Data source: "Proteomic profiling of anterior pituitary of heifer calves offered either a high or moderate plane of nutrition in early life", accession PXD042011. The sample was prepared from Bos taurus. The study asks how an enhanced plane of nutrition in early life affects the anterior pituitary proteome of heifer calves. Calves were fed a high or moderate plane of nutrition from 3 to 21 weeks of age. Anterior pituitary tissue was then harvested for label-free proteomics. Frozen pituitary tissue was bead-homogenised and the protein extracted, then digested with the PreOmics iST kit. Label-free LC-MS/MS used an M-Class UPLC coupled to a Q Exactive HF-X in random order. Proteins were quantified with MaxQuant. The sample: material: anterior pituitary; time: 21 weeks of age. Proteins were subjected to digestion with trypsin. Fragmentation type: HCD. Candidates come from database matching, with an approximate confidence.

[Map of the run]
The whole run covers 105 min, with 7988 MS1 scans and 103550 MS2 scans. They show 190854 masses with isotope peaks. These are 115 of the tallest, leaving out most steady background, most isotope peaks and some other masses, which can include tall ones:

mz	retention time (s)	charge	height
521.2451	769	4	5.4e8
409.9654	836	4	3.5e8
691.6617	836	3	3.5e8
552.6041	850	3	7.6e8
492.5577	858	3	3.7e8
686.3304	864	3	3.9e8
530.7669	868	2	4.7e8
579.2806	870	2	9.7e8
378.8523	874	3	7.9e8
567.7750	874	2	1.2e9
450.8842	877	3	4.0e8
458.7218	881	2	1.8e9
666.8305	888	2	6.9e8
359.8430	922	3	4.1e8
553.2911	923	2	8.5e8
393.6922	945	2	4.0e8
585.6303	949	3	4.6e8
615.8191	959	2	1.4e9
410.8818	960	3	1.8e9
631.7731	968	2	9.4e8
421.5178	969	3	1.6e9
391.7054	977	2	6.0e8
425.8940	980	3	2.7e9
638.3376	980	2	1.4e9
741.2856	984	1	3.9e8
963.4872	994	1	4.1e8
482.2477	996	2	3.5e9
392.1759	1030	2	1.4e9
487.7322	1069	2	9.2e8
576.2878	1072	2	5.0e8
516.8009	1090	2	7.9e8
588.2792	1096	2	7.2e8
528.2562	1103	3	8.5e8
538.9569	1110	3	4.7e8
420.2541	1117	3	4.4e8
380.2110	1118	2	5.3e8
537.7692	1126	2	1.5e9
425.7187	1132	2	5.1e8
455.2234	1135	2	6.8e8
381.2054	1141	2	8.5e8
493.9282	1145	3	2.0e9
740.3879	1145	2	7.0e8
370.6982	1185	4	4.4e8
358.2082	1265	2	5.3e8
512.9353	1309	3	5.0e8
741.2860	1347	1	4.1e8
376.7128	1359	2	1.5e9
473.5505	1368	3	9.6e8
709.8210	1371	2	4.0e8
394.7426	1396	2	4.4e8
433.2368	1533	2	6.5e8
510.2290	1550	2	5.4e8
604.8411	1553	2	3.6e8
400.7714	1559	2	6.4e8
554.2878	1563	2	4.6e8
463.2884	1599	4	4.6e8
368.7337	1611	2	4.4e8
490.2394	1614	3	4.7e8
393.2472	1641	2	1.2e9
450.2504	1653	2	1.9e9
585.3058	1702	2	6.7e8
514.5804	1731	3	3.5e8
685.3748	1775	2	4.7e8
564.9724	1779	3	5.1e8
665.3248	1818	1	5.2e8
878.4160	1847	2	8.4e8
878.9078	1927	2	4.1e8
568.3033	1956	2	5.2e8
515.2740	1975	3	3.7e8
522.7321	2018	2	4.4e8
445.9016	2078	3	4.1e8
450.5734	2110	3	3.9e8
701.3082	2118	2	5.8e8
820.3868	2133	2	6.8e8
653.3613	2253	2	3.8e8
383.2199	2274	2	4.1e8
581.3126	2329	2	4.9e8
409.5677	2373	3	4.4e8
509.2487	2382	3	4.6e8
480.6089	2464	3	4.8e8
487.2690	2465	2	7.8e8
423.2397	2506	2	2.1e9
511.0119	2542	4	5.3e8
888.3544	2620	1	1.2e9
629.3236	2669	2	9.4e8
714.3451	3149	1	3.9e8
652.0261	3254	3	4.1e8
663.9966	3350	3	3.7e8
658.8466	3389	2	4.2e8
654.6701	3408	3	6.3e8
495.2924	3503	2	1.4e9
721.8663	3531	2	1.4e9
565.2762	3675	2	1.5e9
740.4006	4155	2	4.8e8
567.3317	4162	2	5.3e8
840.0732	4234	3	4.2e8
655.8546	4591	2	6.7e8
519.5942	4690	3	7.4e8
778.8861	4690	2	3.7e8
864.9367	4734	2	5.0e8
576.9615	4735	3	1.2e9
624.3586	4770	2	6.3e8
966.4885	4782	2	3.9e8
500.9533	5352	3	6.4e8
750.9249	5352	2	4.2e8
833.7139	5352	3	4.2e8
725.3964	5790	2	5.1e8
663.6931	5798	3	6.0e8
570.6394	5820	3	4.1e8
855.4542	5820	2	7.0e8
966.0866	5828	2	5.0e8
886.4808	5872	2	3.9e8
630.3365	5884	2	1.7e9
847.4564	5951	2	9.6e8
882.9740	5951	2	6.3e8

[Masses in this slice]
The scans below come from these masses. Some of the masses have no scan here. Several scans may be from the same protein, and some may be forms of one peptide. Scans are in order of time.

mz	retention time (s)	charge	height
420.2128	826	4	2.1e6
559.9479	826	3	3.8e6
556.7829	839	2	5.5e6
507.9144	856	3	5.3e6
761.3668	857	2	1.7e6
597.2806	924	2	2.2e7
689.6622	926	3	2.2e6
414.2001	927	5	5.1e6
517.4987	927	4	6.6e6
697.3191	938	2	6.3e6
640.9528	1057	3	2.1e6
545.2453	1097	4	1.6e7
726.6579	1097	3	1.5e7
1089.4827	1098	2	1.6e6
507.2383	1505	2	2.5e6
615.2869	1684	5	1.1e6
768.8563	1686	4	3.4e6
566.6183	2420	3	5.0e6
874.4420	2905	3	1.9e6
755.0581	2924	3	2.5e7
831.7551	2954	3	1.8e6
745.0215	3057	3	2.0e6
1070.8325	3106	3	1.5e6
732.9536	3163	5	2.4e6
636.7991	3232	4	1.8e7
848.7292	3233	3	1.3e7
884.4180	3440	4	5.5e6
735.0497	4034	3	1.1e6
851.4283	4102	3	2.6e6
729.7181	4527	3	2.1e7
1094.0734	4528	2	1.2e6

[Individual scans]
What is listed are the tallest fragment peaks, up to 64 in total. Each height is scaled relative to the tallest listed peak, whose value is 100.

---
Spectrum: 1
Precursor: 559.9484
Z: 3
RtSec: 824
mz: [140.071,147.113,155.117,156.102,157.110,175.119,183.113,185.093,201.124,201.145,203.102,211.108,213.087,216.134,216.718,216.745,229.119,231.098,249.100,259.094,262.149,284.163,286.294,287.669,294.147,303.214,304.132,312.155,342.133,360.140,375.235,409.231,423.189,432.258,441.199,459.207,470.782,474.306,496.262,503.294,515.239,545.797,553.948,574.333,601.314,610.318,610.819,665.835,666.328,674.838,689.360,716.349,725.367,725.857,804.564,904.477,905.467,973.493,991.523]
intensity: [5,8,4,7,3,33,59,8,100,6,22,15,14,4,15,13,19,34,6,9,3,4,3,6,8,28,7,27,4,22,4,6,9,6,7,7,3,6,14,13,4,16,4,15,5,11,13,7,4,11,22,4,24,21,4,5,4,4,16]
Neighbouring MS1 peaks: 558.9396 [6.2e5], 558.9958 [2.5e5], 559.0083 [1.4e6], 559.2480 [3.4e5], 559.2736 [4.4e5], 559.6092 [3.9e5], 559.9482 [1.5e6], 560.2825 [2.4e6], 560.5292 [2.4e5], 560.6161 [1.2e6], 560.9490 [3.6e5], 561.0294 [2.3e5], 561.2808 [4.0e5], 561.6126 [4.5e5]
Ion assignments: 201.12 is a2+, 231.10 is TE internal, 175.12 is y1+, 303.21 is y2+, 312.16 is b3-H2O+, 725.37 is y13++, 203.10 is TE-CO internal, 360.14 is TEE internal, 689.36 is y6+, 229.12 is b2+, 545.80 is y10++, 991.52 is y9+, 211.11 is b2-H2O+, 574.33 is y5+, 213.09 is TE-H2O internal, 496.26 is y9++, 503.29 is y4+, 610.82 is y11++ 13C, 610.32 is y11++, 674.84 is y12++, 259.09 is EE internal, 459.21 is b4+, 441.20 is b4-H2O+, 665.84 is y12-H2O++, 287.67 is y5++, 409.23 is y7++, 432.26 is y3+, 601.31 is y11-H2O++, 904.48 is y8+, 216.13 is SK internal, 342.13 is TEE-H2O internal, 666.33 is y12-NH3++, 553.95 is p-H2O+++, 157.11 is y1-H2O+
Interpretation: EVTEEVSSKDAAEKR
Posterior probability: 0.99
Alternative assignments: n/a
Protein: Chromogranin-A (CHGA, P05059)

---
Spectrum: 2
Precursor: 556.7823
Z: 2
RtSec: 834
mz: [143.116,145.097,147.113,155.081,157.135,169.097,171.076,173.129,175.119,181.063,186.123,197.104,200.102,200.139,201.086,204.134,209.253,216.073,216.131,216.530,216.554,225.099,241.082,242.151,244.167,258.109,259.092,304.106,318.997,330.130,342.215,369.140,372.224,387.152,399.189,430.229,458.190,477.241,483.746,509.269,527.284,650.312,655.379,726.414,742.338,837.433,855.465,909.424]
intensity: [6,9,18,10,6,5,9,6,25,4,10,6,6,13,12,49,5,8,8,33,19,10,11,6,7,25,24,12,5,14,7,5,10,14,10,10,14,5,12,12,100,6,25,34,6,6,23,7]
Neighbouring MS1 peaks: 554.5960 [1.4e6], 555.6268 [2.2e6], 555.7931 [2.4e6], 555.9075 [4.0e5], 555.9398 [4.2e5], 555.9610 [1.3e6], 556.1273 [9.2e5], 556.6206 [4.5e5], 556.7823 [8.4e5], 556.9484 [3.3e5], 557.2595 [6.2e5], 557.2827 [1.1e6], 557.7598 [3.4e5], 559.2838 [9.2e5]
Ion assignments: 527.28 is y5+, 204.13 is y2+, 726.41 is y7+, 655.38 is y6+, 258.11 is b3+, 259.09 is EE internal, 855.47 is y8+, 147.11 is y1+, 387.15 is b4+, 330.13 is AEE internal, 458.19 is b5+, 200.14 is AK internal, 201.09 is AE internal, 483.75 is y9-H2O++, 509.27 is y5-H2O+, 241.08 is EE-H2O internal, 430.23 is y4+, 186.12 is y2-H2O+, 909.42 is b9+, 369.14 is b4-H2O+
Interpretation: GAEEAKPPEGK
Posterior probability: 0.99
Alternative assignments: n/a
Protein: Chromogranin-A (CHGA, P05059)

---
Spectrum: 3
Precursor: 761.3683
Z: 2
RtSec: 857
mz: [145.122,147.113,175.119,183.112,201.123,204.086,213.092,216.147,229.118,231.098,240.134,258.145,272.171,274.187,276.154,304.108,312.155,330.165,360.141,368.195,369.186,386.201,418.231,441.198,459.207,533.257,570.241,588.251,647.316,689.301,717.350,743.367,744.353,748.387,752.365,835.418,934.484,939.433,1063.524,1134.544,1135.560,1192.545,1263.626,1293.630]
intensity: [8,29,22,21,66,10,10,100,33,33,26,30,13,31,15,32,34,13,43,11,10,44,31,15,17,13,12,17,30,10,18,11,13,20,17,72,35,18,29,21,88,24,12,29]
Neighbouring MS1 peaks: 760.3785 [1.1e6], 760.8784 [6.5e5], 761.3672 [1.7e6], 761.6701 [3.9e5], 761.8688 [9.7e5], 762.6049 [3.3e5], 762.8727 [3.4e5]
Relative to scan 1, this peptide measures about 156.10 Da lighter. The peaks in common include that scan's b2+ and b4+. Shifted by that mass: that scan's y2+ to 147.11 (y1+ here), y3+ to 276.15 (y2+ here), y5+ to 418.23 (y4+ here), y6+ to 533.26 (y5+ here), y8+ to 748.39 (y7+ here).
Ion assignments: 835.42 is y8+, 201.12 is a2+, 386.20 is KDAA internal, 360.14 is TEE internal, 934.48 is y9+, 312.16 is b3-H2O+, 229.12 is b2+, 231.10 is TE internal, 418.23 is y4+, 647.32 is y12++, 258.15 is y2-H2O+, 1063.52 is y10+, 1293.63 is y12+, 147.11 is y1+, 748.39 is y7+, 459.21 is b4+, 588.25 is b5+, 752.37 is p-H2O++, 276.15 is y2+, 441.20 is b4-H2O+, 533.26 is y5+, 330.17 is b3+, 570.24 is b5-H2O+
Interpretation: EVTEEVSSKDAAEK
Posterior probability: 0.99
Alternative assignments: n/a
Protein: Chromogranin-A (CHGA, P05059)

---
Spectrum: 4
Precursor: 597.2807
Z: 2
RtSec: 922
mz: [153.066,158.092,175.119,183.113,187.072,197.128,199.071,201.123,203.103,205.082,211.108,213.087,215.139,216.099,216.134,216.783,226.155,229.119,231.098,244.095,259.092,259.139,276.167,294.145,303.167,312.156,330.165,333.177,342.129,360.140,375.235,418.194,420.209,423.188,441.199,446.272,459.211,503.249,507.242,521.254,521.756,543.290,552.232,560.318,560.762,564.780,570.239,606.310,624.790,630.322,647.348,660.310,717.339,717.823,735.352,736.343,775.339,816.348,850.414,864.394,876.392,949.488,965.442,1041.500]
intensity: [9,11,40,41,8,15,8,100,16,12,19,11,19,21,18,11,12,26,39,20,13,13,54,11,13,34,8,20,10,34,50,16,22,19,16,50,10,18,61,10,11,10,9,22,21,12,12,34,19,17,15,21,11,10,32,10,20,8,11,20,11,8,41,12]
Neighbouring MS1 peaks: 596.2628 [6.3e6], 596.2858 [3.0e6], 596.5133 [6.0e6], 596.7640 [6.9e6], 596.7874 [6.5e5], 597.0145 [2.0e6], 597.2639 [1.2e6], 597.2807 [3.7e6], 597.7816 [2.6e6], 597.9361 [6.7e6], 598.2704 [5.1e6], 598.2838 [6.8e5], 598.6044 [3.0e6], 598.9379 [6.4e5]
Against scan 3, this peptide measures about 328.18 Da lighter. Shared peaks include scan 3's b2+, b3+ and b4+. Moved by the same mass: that scan's y5+ to 205.08 (y2+ here), y7+ to 420.21 (y4+ here), y8+ to 507.24 (y5+ here), y9+ to 606.31 (y6+ here), y10+ to 735.35 (y7+ here).
Ion assignments: 201.12 is a2+, 507.24 is y5+, 965.44 is y9+, 606.31 is y6+, 360.14 is TEE internal, 312.16 is b3-H2O+, 735.35 is y7+, 229.12 is b2+, 420.21 is y4+, 864.39 is y8+, 333.18 is y3+, 211.11 is b2-H2O+, 418.19 is SSKD internal, 441.20 is b4-H2O+, 303.17 is SSK internal, 570.24 is b5-H2O+, 205.08 is y2+, 717.34 is y7-H2O+, 459.21 is b4+, 342.13 is TEE-H2O internal, 187.07 is y2-H2O+, 330.17 is b3+
Interpretation: EVTEEVSSKDA
Posterior probability: 0.99
Alternative assignments: n/a
Protein: Chromogranin-A (CHGA, P05059)

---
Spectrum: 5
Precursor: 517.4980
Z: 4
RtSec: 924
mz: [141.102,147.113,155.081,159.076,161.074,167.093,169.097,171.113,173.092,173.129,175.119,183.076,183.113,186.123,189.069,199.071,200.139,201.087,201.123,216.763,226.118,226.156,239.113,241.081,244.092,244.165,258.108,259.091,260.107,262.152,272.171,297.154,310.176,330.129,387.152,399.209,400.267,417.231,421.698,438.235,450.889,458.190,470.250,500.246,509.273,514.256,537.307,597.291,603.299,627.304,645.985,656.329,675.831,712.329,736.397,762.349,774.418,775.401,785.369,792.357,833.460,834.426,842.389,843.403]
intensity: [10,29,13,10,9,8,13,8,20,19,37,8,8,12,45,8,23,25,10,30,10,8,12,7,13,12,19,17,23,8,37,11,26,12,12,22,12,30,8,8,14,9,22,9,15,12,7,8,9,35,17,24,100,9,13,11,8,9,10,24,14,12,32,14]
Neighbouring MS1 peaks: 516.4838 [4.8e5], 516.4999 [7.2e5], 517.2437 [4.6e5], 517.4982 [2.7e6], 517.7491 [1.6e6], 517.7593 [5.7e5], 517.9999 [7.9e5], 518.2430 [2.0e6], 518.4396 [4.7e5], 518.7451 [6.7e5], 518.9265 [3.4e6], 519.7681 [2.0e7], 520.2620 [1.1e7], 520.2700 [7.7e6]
Ion assignments: 675.83 is y12++, 189.07 is b2+, 175.12 is y1+, 627.30 is y11++, 842.39 is y7+, 656.33 is y5+, 260.11 is b3+, 399.21 is y3+, 470.25 is y4+, 258.11 is GAE internal, 645.99 is y18+++, 509.27 is PPEGK internal, 450.89 is y12+++, 387.15 is GAEE internal, 330.13 is AEE internal, 514.26 is y9++, 785.37 is y6+, 775.40 is y14++, 161.07 is a2+, 603.30 is y16+++, 421.70 is y7++, 262.15 is y2+
Interpretation: MGAEEAKPPEGKGEWAHSR
Posterior probability: 0.99
Alternative assignments: n/a
Protein: Chromogranin-A (CHGA, P05059)

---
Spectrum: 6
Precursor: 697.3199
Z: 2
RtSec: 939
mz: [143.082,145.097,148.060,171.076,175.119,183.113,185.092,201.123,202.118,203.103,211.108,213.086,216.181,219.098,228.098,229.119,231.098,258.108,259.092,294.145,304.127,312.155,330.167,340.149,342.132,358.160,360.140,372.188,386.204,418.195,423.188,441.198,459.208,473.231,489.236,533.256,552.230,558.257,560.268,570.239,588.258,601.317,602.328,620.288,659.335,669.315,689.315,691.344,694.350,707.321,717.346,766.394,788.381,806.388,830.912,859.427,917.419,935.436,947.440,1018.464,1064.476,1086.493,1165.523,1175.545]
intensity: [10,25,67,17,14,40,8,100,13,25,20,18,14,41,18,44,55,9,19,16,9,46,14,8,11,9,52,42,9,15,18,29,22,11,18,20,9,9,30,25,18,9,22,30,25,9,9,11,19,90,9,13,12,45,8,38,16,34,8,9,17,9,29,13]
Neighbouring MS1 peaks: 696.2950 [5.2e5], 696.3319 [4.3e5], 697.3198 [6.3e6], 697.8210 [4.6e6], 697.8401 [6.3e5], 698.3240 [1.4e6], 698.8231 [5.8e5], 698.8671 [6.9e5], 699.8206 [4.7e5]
Compared with scan 3, this peptide measures about 128.10 Da lighter. Recurring here: scan 3's b2+, b3+ and b4+. Shifted by that mass: that scan's y2+ to 148.06 (y1+ here), y7+ to 620.29 (y6+ here), y8+ to 707.32 (y7+ here), y9+ to 806.39 (y8+ here), y10+ to 935.44 (y9+ here).
Ion assignments: 201.12 is a2+, 707.32 is y7+, 148.06 is y1+, 231.10 is TE internal, 360.14 is TEE internal, 312.16 is b3-H2O+, 806.39 is y8+, 229.12 is b2+, 219.10 is y2+, 935.44 is y9+, 620.29 is y6+, 441.20 is b4-H2O+, 1165.52 is y11+, 570.24 is b5-H2O+, 203.10 is TE-CO internal, 459.21 is b4+, 211.11 is b2-H2O+, 533.26 is y5+, 259.09 is EE internal, 213.09 is TE-H2O internal, 1064.48 is y10+, 917.42 is y9-H2O+, 418.20 is SSKD internal, 330.17 is b3+, 1175.55 is b11+, 788.38 is y8-H2O+, 342.13 is TEE-H2O internal, 143.08 is AA internal, 1086.49 is b10-H2O+, 386.20 is KDAA internal, 258.11 is DAA internal, 689.32 is y7-H2O+, 358.16 is EEV internal, 669.32 is b6-H2O+, 340.15 is EEV-H2O internal
Interpretation: EVTEEVSSKDAAE
Posterior probability: 0.99
Alternative assignments: n/a
Protein: Chromogranin-A (CHGA, P05059)

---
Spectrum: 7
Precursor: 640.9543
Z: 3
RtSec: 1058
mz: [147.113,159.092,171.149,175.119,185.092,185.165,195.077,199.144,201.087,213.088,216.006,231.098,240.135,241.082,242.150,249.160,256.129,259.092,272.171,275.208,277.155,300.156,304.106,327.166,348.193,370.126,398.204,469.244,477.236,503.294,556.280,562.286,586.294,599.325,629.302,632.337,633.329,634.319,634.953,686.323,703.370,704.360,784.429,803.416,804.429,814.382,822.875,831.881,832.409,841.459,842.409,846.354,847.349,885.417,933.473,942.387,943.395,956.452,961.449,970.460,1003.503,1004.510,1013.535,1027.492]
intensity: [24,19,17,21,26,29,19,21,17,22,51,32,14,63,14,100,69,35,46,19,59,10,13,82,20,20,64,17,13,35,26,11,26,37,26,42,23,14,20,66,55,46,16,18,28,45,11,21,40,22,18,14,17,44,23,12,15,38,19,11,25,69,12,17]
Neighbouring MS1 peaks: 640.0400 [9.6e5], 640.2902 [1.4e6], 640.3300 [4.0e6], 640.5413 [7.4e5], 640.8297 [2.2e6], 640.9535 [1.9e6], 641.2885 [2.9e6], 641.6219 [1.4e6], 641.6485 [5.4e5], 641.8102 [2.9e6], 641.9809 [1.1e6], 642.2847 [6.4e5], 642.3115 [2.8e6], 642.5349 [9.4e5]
Ion assignments: 241.08 is b2-H2O+, 703.37 is y6+, 632.34 is y5+, 832.41 is y7+, 259.09 is b2+, 503.29 is y4+, 231.10 is a2+, 147.11 is y1+, 831.88 is y13++, 634.95 is p-H2O+++, 370.13 is b3-H2O+, 159.09 is W immonium, 961.45 is y8+, 942.39 is b7-H2O+, 822.88 is y13-H2O++
Interpretation: EEEEEKWEEAEAREK
Posterior probability: 0.99
Alternative assignments: n/a
Protein: Chromogranin-A (CHGA, P05059)
Another precursor seems to contribute: YLAEVAAGDDKK (2+, m/z 640.33): 275.21 is y2+, 277.16 is b2+, 348.19 is b3+, 477.24 is b4+, 562.29 is y5+, 704.36 is y7+, 1003.50 is y10+

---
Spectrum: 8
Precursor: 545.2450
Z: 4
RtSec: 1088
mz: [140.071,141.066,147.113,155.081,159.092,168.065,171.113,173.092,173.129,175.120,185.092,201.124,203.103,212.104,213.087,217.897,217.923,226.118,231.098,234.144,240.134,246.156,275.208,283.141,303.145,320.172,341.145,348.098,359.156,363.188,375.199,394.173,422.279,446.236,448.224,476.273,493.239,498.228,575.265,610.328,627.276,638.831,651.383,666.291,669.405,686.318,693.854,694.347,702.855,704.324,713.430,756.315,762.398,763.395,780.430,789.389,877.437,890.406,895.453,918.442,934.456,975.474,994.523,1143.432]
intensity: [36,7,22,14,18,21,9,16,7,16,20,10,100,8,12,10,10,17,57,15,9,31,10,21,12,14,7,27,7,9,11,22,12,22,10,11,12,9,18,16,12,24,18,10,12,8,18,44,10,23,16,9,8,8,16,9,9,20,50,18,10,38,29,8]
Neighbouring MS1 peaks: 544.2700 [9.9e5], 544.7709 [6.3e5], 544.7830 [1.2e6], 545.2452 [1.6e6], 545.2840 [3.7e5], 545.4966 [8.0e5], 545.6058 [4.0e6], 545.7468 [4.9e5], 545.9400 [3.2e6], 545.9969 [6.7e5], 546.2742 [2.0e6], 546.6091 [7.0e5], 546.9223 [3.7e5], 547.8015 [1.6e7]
Ion assignments: 246.16 is y2+, 704.32 is y6+, 446.24 is y4+, 890.41 is y7+, 159.09 is W immonium, 175.12 is y1+, 213.09 is b2-NH3+, 627.28 is b5-NH3+, 375.20 is y3+, 498.23 is b4-NH3+, 756.32 is b6-NH3+, 1143.43 is b9-NH3+, 686.32 is y6-H2O+, 212.10 is b2-H2O+, 359.16 is b3+, 341.15 is b3-H2O+
Interpretation: QTEREEEEEKWEEAEAR
Posterior probability: 0.90
Alternative assignments: n/a
Protein: Chromogranin-A (CHGA, P05059)
Another precursor seems to contribute: TEQGPQVDETQFKK (3+, m/z 545.61): 147.11 is y1+, 231.10 is b2+, 275.21 is y2+, 422.28 is y3+, 651.38 is y5+, 780.43 is y6+, 895.45 is y7+, 994.52 is y8+

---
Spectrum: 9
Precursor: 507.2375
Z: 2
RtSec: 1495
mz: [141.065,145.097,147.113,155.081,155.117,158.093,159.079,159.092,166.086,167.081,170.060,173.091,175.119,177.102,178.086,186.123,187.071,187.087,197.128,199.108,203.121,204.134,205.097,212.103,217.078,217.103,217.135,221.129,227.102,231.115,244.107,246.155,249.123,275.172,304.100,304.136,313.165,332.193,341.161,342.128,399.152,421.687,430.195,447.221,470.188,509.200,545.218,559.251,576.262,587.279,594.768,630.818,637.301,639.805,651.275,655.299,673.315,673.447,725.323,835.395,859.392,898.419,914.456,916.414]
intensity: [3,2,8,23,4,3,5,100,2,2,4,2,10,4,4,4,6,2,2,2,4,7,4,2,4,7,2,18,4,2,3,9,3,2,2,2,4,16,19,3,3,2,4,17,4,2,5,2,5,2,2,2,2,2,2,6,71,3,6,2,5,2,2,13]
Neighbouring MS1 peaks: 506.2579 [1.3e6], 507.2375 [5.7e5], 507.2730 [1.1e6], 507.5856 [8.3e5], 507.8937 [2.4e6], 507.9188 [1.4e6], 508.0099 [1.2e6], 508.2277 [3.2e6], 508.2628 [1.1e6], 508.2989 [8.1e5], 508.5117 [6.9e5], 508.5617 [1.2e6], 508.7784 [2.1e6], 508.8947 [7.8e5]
Ion assignments: 159.09 is W immonium, 673.32 is y7+, 155.08 is b2+, 341.16 is b3+, 447.22 is y5+, 332.19 is y4+, 916.41 is y9+, 147.11 is y1+, 204.13 is y2+, 655.30 is y7-H2O+, 859.39 is y8+, 576.26 is y6+, 227.10 is PE internal, 470.19 is PEDGA internal, 313.17 is a3+, 186.12 is y2-H2O+, 244.11 is GW internal, 342.13 is PED internal, 399.15 is PEDG internal, 275.17 is y3+, 421.69 is y8-NH3++, 199.11 is PE-CO internal
Interpretation: PGWPEDGAGK
Posterior probability: 0.99
Alternative assignments: n/a
Protein: Chromogranin-A (CHGA, P05059)

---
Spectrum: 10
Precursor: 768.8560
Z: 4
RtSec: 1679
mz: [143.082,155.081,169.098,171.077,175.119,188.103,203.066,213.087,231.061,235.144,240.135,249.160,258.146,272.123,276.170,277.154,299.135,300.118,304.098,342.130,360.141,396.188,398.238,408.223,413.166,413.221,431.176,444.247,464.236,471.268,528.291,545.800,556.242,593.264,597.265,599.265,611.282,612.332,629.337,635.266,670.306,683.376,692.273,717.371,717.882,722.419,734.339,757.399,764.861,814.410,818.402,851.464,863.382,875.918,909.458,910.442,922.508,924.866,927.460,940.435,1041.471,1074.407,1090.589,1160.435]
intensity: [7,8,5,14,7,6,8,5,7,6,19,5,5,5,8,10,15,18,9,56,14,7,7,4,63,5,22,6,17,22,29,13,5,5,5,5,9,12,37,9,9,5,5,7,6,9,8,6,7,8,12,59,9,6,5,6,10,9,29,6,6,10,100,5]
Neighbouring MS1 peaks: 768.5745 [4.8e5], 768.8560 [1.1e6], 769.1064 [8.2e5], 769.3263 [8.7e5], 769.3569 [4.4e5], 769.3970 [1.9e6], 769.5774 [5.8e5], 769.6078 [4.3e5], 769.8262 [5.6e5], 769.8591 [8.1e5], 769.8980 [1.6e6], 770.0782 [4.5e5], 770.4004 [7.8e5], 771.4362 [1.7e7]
Ion assignments: 818.40 is y17++, 722.42 is y8+, 635.27 is b5+, 863.38 is b7+, 734.34 is b6+, 203.07 is a2+, 231.06 is b2+, 398.24 is y4+, 717.37 is y15++, 1041.47 is y21++, 940.44 is y19++, 875.92 is y18++, 597.27 is b10++
Interpretation: DDFKEVEKSDEDSDGDRPQASPGLGPGPK
Posterior probability: 0.90
Alternative assignments: n/a
Protein: Chromogranin-A (CHGA, P05059)

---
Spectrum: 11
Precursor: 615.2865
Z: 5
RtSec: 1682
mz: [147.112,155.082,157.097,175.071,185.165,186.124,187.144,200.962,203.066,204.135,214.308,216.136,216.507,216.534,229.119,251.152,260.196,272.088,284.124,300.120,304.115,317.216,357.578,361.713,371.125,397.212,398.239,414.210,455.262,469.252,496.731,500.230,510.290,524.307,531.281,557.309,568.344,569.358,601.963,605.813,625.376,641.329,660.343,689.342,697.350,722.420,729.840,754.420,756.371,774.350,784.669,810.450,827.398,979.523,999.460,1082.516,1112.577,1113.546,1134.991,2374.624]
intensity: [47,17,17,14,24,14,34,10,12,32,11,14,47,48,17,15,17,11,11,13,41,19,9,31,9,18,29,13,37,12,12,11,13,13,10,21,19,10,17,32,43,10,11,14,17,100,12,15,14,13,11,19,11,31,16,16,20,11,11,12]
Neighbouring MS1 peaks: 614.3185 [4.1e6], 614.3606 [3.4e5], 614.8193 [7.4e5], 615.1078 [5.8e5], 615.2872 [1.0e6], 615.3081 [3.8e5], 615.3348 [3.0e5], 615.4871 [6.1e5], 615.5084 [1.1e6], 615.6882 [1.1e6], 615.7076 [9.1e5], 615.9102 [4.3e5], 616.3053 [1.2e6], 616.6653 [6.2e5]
Ion assignments: 722.42 is y8+, 147.11 is y1+, 455.26 is y5+, 361.71 is y8++, 398.24 is y4+, 568.34 is y6+, 203.07 is a2+
Interpretation: DDFKEVEKSDEDSDGDRPQASPGLGPGPK
Posterior probability: 0.60
Alternative assignments: n/a
Protein: Chromogranin-A (CHGA, P05059), if the peptide is right

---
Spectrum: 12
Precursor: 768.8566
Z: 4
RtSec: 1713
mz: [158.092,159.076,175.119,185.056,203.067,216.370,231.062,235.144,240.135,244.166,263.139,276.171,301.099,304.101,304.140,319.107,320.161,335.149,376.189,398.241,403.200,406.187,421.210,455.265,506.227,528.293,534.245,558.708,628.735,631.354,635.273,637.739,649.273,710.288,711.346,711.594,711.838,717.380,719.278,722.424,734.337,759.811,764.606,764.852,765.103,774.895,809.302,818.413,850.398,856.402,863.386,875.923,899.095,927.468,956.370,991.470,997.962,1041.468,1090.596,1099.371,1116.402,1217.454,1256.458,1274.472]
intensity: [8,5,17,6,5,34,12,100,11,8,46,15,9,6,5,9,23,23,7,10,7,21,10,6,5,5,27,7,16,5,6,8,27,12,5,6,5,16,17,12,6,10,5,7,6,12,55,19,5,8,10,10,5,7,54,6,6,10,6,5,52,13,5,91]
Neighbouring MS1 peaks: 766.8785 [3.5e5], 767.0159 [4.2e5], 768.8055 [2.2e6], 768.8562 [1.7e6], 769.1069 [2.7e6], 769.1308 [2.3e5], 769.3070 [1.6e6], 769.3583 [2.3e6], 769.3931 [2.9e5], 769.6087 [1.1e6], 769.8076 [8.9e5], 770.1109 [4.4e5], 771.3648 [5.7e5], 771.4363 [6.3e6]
Same precursor as scan 10. Shared peaks include scan 10's b6+, b7+, y4+, y8+, y15++, y17++, y18++ and y21++.
Ion assignments: 818.41 is y17++, 717.38 is y15++, 722.42 is y8+, 710.29 is b12-H2O++, 231.06 is b2+, 774.90 is y16++, 398.24 is y4+, 1041.47 is y21++, 875.92 is y18++, 863.39 is b7+, 244.17 is y2+, 856.40 is y25+++, 764.85 is p-NH3++++ 13C, 734.34 is b6+, 991.47 is b8+, 635.27 is b5+, 765.10 is p-NH3++++ 13C2, 711.59 is y27++++ 13C, 997.96 is y20++, 455.27 is y5+, 711.35 is y27++++, 899.10 is y26+++, 764.61 is p-NH3++++, 506.23 is b4+, 203.07 is a2+, 631.35 is y13++
Interpretation: DDFKEVEKSDEDSDGDRPQASPGLGPGPK
Posterior probability: 0.99
Alternative assignments: n/a
Protein: Chromogranin-A (CHGA, P05059)
Another precursor seems to contribute: VYGTC(cam)FC(cam)DQAC(cam)R (2+, m/z 768.80): 175.12 is y1+, 263.14 is b2+, 320.16 is b3+, 335.15 is y2+, 406.19 is y3+, 421.21 is b4+, 534.25 is y4+, 649.27 is y5+, 809.30 is y6+, 956.37 is y7+, 1116.40 is y8+, 1217.45 is y9+, 1274.47 is y10+

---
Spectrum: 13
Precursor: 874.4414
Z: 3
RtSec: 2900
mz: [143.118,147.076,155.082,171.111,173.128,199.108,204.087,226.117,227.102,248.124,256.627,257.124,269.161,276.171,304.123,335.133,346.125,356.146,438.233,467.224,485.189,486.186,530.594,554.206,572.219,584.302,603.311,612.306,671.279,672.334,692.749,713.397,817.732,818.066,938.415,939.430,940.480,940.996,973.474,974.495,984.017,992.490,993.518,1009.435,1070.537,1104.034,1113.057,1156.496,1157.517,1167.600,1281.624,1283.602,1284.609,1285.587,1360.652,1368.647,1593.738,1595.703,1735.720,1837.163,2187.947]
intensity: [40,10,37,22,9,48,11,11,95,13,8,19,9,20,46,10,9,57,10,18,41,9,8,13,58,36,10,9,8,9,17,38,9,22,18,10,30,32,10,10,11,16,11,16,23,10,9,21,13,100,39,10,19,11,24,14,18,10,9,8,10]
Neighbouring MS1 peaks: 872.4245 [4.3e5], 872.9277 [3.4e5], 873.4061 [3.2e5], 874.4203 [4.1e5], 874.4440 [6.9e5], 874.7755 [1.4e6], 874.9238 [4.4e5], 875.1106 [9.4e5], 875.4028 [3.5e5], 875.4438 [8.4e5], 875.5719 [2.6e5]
Ion assignments: 1167.60 is y11+, 572.22 is PEEES internal, 356.15 is PEE internal, 485.19 is PEEE internal, 143.12 is a2+, 584.30 is y11++, 1070.54 is y10+, 171.11 is b2+, 818.07 is y23+++ 13C, 248.12 is y2+, 984.02 is y19++, 438.23 is PPTAA internal, 147.08 is y1+, 346.13 is EES internal, 817.73 is y23+++, 1113.06 is y21++
Interpretation: AVPEEESPPTAAFKPPPSLGNKETQ
Posterior probability: 0.90
Alternative assignments: n/a
Protein: Chromogranin-A (CHGA, P05059)

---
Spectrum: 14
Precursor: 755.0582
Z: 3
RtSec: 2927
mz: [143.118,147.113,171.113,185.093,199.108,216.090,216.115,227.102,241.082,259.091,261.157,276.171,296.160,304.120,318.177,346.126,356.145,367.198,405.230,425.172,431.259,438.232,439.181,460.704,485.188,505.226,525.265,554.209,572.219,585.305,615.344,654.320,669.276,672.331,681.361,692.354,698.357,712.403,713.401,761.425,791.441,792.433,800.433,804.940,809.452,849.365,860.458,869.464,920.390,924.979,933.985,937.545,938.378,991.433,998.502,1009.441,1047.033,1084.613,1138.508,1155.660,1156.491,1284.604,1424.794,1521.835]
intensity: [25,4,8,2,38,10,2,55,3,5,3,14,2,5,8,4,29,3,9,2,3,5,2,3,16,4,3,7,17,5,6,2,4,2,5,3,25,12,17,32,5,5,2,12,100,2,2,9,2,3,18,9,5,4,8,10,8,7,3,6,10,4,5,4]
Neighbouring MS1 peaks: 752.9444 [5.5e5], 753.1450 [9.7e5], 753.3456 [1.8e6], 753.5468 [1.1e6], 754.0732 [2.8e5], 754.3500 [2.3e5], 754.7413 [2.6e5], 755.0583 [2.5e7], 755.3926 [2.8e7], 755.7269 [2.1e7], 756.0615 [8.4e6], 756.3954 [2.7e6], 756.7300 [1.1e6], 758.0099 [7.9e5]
Against scan 13, this peptide measures about 358.15 Da lighter. Recurring here: scan 13's b2+. Shifted by that mass, divided by the ion's charge: that scan's y10+ to 712.40 (y7+ here), y11+ to 809.45 (y8+ here), y11++ to 405.23 (y8++ here), y19++ to 804.94 (y16++ here), y21++ to 933.99 (y18++ here).
Ion assignments: 809.45 is y8+, 227.10 is PE internal, 199.11 is PT internal, 761.43 is y15++, 356.15 is PEE internal, 143.12 is a2+, 698.36 is y20+++, 933.99 is y18++, 572.22 is PEEES internal, 485.19 is PEEE internal, 276.17 is FK internal, 804.94 is y16++, 712.40 is y7+, 869.46 is y17++, 937.55 is y9+, 405.23 is y8++, 171.11 is b2+, 1047.03 is y20++, 318.18 is y3+, 998.50 is y19++, 1084.61 is y10+, 615.34 is y6+, 1155.66 is y11+, 1424.79 is y14+, 259.09 is EE internal, 792.43 is y8-NH3+, 791.44 is y8-H2O+, 585.31 is PPTAAF internal, 438.23 is PPTAA internal, 147.11 is y1+, 669.28 is PEEESP internal, 1521.84 is y15+, 346.13 is EES internal, 367.20 is PPTA internal, 924.98 is y18-H2O++, 241.08 is EE-H2O internal, 261.16 is y2+, 431.26 is y4+, 296.16 is PPT internal, 860.46 is y17-H2O++, 185.09 is SP internal
Interpretation: AVPEEESPPTAAFKPPPSLGNK
Posterior probability: 0.99
Alternative assignments: n/a
Protein: Chromogranin-A (CHGA, P05059)

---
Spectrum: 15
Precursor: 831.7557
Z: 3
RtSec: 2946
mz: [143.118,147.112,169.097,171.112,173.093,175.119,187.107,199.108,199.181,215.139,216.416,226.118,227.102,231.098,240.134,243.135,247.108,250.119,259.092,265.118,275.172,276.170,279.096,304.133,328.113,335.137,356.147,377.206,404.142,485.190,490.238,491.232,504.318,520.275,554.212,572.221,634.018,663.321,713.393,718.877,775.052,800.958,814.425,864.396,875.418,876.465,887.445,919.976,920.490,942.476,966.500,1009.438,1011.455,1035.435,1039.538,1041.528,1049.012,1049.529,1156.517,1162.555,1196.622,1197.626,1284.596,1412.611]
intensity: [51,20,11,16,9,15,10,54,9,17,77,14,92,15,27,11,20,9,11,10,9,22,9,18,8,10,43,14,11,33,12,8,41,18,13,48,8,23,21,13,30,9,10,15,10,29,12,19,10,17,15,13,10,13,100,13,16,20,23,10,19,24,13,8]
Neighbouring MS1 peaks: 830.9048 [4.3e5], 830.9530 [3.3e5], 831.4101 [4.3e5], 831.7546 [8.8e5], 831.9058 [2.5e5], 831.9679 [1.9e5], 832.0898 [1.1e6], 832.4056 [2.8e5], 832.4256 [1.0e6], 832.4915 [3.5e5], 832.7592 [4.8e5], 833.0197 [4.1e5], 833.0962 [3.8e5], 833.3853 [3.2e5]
Relative to scan 13, the neutral mass is about 128.06 Da lighter. The peaks in common include scan 13's b2+. Shifted by that mass, divided by the ion's charge: that scan's y10+ to 942.48 (y9+ here), y11+ to 1039.54 (y10+ here), y11++ to 520.28 (y10++ here), y19++ to 919.98 (y18++ here), y21++ to 1049.01 (y20++ here).
Ion assignments: 1039.54 is y10+, 143.12 is a2+, 572.22 is PEEES internal, 356.15 is PEE internal, 775.05 is y22+++, 876.47 is y17++, 919.98 is y18++, 520.28 is y10++, 942.48 is y9+, 1049.01 is y20++, 171.11 is b2+, 231.10 is y2-H2O+, 377.21 is y3+
Interpretation: AVPEEESPPTAAFKPPPSLGNKET
Posterior probability: 0.90
Alternative assignments: n/a
Protein: Chromogranin-A (CHGA, P05059)

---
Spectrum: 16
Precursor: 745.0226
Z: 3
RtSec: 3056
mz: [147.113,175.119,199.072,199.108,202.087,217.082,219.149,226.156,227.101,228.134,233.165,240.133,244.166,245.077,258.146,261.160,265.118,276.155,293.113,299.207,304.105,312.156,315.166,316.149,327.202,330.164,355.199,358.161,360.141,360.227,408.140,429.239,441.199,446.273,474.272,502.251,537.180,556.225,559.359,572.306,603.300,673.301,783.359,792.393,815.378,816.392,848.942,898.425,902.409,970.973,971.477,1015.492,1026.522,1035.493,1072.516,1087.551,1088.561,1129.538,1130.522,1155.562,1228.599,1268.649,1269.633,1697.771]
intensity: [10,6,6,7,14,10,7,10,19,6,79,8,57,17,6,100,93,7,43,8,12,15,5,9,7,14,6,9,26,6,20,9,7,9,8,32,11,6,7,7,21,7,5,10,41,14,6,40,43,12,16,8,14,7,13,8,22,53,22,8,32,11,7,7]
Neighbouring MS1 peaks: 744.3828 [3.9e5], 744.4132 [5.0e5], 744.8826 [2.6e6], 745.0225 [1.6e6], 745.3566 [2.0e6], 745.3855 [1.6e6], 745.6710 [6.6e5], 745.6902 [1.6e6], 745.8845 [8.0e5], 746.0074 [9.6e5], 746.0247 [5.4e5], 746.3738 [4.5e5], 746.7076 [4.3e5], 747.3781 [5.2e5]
Ion assignments: 265.12 is a2+, 244.17 is y2+, 293.11 is b2+, 898.43 is y8+, 408.14 is b3+, 971.48 is y17++ 13C, 312.16 is ELS-H2O internal, 330.16 is ELS internal, 1026.52 is y9+, 970.97 is y17++, 1268.65 is y11+, 537.18 is b4+, 792.39 is y14++, 147.11 is y1+, 226.16 is y2-H2O+, 358.16 is DEL internal, 316.15 is SEV internal, 1155.56 is y10+, 1035.49 is y18++, 572.31 is y5+, 441.20 is y8-NH3++, 355.20 is y3-H2O+, 848.94 is y15++, 783.36 is y7-H2O+
Interpretation: YEDELSEVLEKPNDQAEPK
Posterior probability: 0.99
Alternative assignments: n/a
Protein: Chromogranin-A (CHGA, P05059)

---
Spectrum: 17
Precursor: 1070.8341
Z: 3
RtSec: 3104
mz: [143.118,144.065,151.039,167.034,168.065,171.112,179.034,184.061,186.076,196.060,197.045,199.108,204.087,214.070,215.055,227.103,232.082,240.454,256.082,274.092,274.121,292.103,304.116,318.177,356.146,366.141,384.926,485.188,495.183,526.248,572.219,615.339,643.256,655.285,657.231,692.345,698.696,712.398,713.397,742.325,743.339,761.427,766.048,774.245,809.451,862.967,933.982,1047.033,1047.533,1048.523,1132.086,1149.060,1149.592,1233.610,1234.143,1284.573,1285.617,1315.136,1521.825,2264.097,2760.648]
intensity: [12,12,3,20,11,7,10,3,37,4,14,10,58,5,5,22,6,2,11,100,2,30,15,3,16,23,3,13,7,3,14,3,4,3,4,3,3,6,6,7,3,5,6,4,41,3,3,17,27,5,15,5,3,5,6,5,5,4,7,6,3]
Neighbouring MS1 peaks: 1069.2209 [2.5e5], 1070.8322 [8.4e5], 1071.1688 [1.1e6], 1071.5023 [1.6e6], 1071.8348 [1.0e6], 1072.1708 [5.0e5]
Ion assignments: 274.09 is ox NeuAc-H2O, 204.09 is ox HexNAc, 809.45 is y8+, 186.08 is ox HexNAc-H2O, 292.10 is ox NeuAc, 1047.53 is y20++ 13C, 366.14 is ox HexHexNAc, 227.10 is PE internal, 1047.03 is y20++, 356.15 is PEE internal, 1132.09 is Y0++, 572.22 is PEEES internal, 485.19 is PEEE internal, 144.07 is ox HexNAc fragment, 143.12 is a2+, 168.07 is ox HexNAc-2H2O, 199.11 is PT internal, 742.33 is b7+, 1521.83 is y15+, 171.11 is b2+, 712.40 is y7+, 1233.61 is Y1++, 761.43 is y15++, 657.23 is ox HexHexNAcNeuAc, 615.34 is y6+, 933.98 is y18++, 655.29 is b6+, 526.25 is b5+, 318.18 is y3+
Interpretation: AVPEEESPPTAAFKPPPSLGNK plus O-linked sugar of composition HexNAc1Hex1NeuAc2 (+947.323 Da), site not determined
Posterior probability: 0.90
Alternative assignments: n/a
Protein: Chromogranin-A (CHGA, P05059)

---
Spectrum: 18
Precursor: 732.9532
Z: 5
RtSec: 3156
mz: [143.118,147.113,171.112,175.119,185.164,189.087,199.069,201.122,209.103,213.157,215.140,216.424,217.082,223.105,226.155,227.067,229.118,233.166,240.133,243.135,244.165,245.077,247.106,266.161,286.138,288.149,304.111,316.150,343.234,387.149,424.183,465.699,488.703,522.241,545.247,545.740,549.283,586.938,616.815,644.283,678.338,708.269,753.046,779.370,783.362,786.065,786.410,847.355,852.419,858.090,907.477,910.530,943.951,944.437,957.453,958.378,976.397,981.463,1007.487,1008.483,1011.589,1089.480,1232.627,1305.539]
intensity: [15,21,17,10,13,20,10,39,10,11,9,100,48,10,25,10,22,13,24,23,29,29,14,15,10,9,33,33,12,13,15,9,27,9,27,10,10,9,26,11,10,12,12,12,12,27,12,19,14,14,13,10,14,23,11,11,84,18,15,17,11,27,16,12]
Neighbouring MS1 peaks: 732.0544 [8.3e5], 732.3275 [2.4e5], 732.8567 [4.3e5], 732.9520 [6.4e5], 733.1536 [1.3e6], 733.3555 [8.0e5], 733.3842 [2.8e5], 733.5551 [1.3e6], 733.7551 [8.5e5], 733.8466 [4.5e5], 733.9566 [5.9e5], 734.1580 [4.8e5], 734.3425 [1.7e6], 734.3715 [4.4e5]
Ion assignments: 976.40 is b8+, 316.15 is SEV internal, 545.25 is b9++, 1089.48 is b9+, 786.07 is y21+++, 488.70 is b8++, 616.82 is y11++, 147.11 is y1+, 847.36 is b7+, 1008.48 is y9+ 13C, 1232.63 is y11+, 1007.49 is y9+, 266.16 is b2+, 424.18 is b7++, 943.95 is y17++, 858.09 is y23+++, 753.05 is y20+++, 779.37 is y7+, 1305.54 is b11+, 644.28 is b11-H2O++, 958.38 is b8-H2O+, 549.28 is y5+, 678.34 is y6+
Interpretation: KHSSYEDELSEVLEKPNDQAEPKEVTEEVSSK
Posterior probability: 0.90
Alternative assignments: n/a
Protein: Chromogranin-A (CHGA, P05059)

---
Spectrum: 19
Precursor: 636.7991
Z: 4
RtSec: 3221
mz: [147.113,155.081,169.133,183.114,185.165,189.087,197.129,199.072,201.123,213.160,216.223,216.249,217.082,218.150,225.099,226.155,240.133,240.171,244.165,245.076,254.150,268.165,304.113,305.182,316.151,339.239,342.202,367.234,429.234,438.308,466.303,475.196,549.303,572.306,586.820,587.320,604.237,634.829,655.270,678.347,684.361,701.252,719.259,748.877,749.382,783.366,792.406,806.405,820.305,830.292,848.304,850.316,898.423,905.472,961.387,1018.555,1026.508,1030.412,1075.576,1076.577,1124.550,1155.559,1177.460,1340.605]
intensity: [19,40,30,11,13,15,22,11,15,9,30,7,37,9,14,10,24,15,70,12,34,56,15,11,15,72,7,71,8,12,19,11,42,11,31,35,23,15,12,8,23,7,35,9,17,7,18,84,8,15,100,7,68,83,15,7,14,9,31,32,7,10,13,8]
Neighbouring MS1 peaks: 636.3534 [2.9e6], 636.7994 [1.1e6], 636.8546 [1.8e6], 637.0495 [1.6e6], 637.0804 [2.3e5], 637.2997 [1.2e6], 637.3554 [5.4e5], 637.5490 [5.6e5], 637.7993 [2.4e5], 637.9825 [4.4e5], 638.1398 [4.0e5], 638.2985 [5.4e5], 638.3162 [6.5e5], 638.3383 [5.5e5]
Against scan 16, the neutral mass is about 311.12 Da heavier. Recurring here: scan 16's y1+, y2+, y5+, y8+, y9+, y10+ and y14++. Moved by the same mass: that scan's b2+ to 604.24 (b5+ here), b3+ to 719.26 (b6+ here), b4+ to 848.30 (b7+ here).
Ion assignments: 848.30 is b7+, 244.17 is y2+, 898.42 is y8+, 719.26 is b6+, 684.36 is y12++, 604.24 is b5+, 147.11 is y1+, 792.41 is y14++, 830.29 is b7-H2O+, 316.15 is SEV internal, 961.39 is b8+, 634.83 is y11++, 225.10 is b2+, 1026.51 is y9+, 1177.46 is b10+, 655.27 is PNDQAE internal, 475.20 is b4+, 572.31 is y5+, 226.16 is y2-H2O+, 1155.56 is y10+, 1030.41 is b9-H2O+, 748.88 is y13++, 820.31 is a7+, 429.23 is LSEV internal, 783.37 is y7-H2O+, 701.25 is b6-H2O+, 342.20 is EVL internal
Interpretation: HSSYEDELSEVLEKPNDQAEPK
Posterior probability: 0.99
Alternative assignments: n/a
Protein: Chromogranin-A (CHGA, P05059)
Another precursor seems to contribute: VPGIVGAEPFSAK (2+, m/z 636.35): 197.13 is b2+, 218.15 is y2+, 254.15 is b3+, 305.18 is y3+, 367.23 is b4+, 466.30 is b5+, 549.30 is y5+, 678.35 is y6+, 749.38 is y7+, 806.41 is y8+, 905.47 is y9+, 1018.56 is y10+, 1075.58 is y11+

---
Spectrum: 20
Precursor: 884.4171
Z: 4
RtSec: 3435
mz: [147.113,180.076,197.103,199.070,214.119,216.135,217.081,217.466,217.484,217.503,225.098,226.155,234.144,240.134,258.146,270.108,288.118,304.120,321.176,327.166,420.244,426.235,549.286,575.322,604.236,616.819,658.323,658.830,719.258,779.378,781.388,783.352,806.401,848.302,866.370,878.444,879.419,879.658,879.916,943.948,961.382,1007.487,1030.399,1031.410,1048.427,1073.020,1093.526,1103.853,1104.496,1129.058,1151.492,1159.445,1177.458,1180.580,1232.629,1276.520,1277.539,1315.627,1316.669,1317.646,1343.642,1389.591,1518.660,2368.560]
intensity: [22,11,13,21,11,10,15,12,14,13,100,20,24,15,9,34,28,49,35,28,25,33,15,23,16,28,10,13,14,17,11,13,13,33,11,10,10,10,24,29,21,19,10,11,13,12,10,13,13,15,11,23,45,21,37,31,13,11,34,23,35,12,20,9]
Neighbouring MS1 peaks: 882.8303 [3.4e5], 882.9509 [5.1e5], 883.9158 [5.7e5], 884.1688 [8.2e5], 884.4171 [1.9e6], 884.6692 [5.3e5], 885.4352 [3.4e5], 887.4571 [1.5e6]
Ion assignments: 225.10 is b2+, 1177.46 is b10+, 1232.63 is y11+, 321.18 is y3+, 426.24 is AEPK internal, 848.30 is b7+, 1276.52 is b11+, 943.95 is y17++, 616.82 is y11++, 420.24 is y4+, 879.92 is p-NH3++++ 13C, 234.14 is y2+, 1159.45 is b10-H2O+, 147.11 is y1+, 199.07 is SE-H2O internal, 961.38 is b8+, 226.16 is KP internal, 1518.66 is b13+, 1007.49 is y9+, 779.38 is y7+, 604.24 is b5+, 240.13 is EK-H2O internal, 549.29 is y5+, 217.08 is SE internal, 1129.06 is y20++, 719.26 is b6+, 197.10 is a2+, 1048.43 is b9+, 1031.41 is b9-H2O+ 13C, 879.42 is p-H2O++++, 879.66 is p-NH3++++, 1030.40 is b9-H2O+, 878.44 is y8+, 216.14 is y2-H2O+, 258.15 is EK internal
Interpretation: HSSYEDELSEVLEKPNDQAEPKEVTEEVSSK via the M+2 peak
Posterior probability: 0.99
Alternative assignments: n/a
Protein: Chromogranin-A (CHGA, P05059)

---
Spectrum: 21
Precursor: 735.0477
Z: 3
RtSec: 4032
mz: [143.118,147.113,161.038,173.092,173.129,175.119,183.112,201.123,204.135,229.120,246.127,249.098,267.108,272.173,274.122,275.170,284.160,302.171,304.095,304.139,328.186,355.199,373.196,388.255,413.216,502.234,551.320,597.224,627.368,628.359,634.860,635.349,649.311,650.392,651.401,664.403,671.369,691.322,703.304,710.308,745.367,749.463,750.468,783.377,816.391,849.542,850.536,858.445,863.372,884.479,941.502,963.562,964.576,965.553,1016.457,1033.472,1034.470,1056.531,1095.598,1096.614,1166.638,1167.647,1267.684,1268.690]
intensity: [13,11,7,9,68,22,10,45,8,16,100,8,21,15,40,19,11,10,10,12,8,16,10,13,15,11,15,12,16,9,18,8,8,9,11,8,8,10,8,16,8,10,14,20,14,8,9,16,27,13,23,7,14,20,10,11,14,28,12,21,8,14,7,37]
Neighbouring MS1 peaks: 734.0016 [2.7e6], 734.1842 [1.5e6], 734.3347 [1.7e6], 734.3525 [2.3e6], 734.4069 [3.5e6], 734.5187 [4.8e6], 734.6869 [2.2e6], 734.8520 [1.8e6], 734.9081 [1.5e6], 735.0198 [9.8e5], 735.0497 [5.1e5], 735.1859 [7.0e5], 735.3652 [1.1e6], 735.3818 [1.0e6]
Ion assignments: 246.13 is a2+, 274.12 is b2+, 1056.53 is y10-NH3+, 858.45 is y8+, 502.23 is b4+, 147.11 is y1+, 284.16 is PVS internal, 302.17 is TLS internal, 373.20 is b3+, 745.37 is y14++, 328.19 is VEV internal, 635.35 is y12-H2O++
Interpretation: C(cam)IVEVISDTLSKPSPM(ox)PVSK
Posterior probability: 0.90
Alternative assignments: n/a
Protein: Chromogranin-A (CHGA, P05059)
Another precursor seems to contribute: IMKGEADAMSLDGGYLYIAGK (3+, m/z 735.03): 204.14 is y2+, 275.17 is y3+, 388.26 is y4+, 551.32 is y5+, 664.40 is y6+, 816.39 is b8+, 1034.47 is b10+

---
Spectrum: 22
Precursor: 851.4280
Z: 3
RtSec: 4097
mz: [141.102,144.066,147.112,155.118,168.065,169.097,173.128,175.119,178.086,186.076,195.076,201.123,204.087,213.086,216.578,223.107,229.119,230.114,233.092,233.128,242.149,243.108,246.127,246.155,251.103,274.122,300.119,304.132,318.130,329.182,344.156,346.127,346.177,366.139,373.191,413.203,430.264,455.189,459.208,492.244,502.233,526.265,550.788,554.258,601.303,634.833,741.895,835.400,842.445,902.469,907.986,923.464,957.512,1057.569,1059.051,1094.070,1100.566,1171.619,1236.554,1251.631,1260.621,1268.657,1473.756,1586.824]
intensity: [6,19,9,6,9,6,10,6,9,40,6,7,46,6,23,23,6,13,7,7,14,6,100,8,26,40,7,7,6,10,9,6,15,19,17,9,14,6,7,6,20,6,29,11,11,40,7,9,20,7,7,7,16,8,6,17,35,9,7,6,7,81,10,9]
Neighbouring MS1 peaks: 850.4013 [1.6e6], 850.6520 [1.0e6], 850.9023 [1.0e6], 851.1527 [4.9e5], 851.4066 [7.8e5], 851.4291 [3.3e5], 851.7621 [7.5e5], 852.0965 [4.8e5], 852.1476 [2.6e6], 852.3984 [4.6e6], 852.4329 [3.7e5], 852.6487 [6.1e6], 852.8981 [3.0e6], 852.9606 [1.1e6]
Ion assignments: 246.13 is a2+, 204.09 is ox HexNAc, 274.12 is b2+, 186.08 is ox HexNAc-H2O, 842.45 is y8+, 502.23 is b4+, 144.07 is ox HexNAc fragment, 366.14 is ox HexHexNAc, 1094.07 is Y0++, 373.19 is b3+, 957.51 is y18++, 430.26 is y4+, 601.30 is b5+, 1473.76 is y14+, 173.13 is IS-CO internal, 168.07 is ox HexNAc-2H2O, 147.11 is y1+, 1586.82 is y15+, 1057.57 is y10+, 907.99 is y17++, 201.12 is IS internal, 229.12 is VE internal
Interpretation: C(cam)IVEVISDTLSKPSPMPVSK plus O-linked sugar of composition HexNAc1Hex1 (+365.132 Da), site not determined
Posterior probability: 0.90
Alternative assignments: n/a
Protein: Chromogranin-A (CHGA, P05059)

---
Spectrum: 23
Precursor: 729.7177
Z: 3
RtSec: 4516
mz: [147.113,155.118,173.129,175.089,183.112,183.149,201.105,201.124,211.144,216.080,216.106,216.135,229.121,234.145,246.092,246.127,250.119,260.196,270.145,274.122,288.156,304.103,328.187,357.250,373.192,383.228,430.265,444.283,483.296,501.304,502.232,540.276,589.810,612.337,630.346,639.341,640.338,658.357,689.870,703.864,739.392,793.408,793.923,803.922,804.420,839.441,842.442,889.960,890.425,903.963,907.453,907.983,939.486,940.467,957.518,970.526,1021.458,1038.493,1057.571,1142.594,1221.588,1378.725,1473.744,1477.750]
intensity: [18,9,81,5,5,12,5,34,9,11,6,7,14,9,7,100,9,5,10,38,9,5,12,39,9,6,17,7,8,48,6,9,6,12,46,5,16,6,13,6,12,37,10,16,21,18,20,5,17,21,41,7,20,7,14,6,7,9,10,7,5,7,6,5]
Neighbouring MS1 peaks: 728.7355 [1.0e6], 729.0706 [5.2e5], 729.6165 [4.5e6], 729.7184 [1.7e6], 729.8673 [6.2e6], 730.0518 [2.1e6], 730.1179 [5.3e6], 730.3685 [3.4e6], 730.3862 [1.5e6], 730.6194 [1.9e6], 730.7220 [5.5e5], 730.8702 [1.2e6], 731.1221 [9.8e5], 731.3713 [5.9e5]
Against scan 21, the neutral mass is about 15.99 Da lighter. The peaks in common include scan 21's b2+, b3+, b4+ and y1+. Moved by the same mass: that scan's y8+ to 842.44.
Ion assignments: 246.13 is a2+, 274.12 is b2+, 842.44 is y8+, 147.11 is y1+, 430.27 is y4+, 957.52 is y18++, 328.19 is VEV internal, 1057.57 is y10+, 793.92 is y15++, 373.19 is b3+, 234.15 is y2+, 907.98 is y17++, 216.14 is y2-H2O+, 502.23 is b4+, 1473.74 is y14+, 658.36 is y6+, 970.53 is y9+
Interpretation: C(cam)IVEVISDTLSKPSPMPVSK
Posterior probability: 0.99
Alternative assignments: n/a
Protein: Chromogranin-A (CHGA, P05059)

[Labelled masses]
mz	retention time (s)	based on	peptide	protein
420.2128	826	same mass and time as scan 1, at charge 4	EVTEEVSSKDAAEKR	CHGA
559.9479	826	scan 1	EVTEEVSSKDAAEKR	CHGA
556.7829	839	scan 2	GAEEAKPPEGK	CHGA
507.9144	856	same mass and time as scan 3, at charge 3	EVTEEVSSKDAAEK	CHGA
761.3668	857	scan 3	EVTEEVSSKDAAEK	CHGA
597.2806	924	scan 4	EVTEEVSSKDA	CHGA
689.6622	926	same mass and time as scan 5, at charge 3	MGAEEAKPPEGKGEWAHSR	CHGA
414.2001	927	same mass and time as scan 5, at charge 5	MGAEEAKPPEGKGEWAHSR	CHGA
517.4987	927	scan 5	MGAEEAKPPEGKGEWAHSR	CHGA
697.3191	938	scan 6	EVTEEVSSKDAAE	CHGA
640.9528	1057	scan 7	EEEEEKWEEAEAREK	CHGA
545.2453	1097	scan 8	QTEREEEEEKWEEAEAR	CHGA
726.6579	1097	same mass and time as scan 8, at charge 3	QTEREEEEEKWEEAEAR	CHGA
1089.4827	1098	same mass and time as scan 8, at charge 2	QTEREEEEEKWEEAEAR	CHGA
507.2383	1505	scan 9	PGWPEDGAGK	CHGA
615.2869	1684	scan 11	DDFKEVEKSDEDSDGDRPQASPGLGPGPK (uncertain)	CHGA, if the peptide is right
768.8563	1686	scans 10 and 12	DDFKEVEKSDEDSDGDRPQASPGLGPGPK	CHGA
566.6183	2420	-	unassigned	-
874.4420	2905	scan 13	AVPEEESPPTAAFKPPPSLGNKETQ	CHGA
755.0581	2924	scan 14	AVPEEESPPTAAFKPPPSLGNK	CHGA
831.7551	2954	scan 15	AVPEEESPPTAAFKPPPSLGNKET	CHGA
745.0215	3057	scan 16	YEDELSEVLEKPNDQAEPK	CHGA
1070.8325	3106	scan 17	AVPEEESPPTAAFKPPPSLGNK and O-linked sugar of composition HexNAc1Hex1NeuAc2 (+947.323 Da), position not fixed by the fragments	CHGA
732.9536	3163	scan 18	KHSSYEDELSEVLEKPNDQAEPKEVTEEVSSK	CHGA
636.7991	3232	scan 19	HSSYEDELSEVLEKPNDQAEPK	CHGA
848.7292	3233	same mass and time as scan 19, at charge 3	HSSYEDELSEVLEKPNDQAEPK	CHGA
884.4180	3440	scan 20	HSSYEDELSEVLEKPNDQAEPKEVTEEVSSK via the M+2 peak	CHGA
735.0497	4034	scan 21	C(cam)IVEVISDTLSKPSPM(ox)PVSK	CHGA
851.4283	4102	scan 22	C(cam)IVEVISDTLSKPSPMPVSK with O-linked sugar of composition HexNAc1Hex1 (+365.132 Da); the site is not settled	CHGA
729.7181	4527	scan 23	C(cam)IVEVISDTLSKPSPMPVSK	CHGA
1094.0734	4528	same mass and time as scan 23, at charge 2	C(cam)IVEVISDTLSKPSPMPVSK	CHGA

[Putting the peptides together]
- Scans 1, 2, 3, 4, 5, 6, 7, 8, 9, 10, 12, 13, 14, 15, 16, 17, 18, 19, 20, 21, 22 and 23: 18 peptides of Chromogranin-A (CHGA, P05059). These scans cover residues 35-54, 96-162, 221-264 and 268-296 of its 449 residues. Scan 11 may belong here too.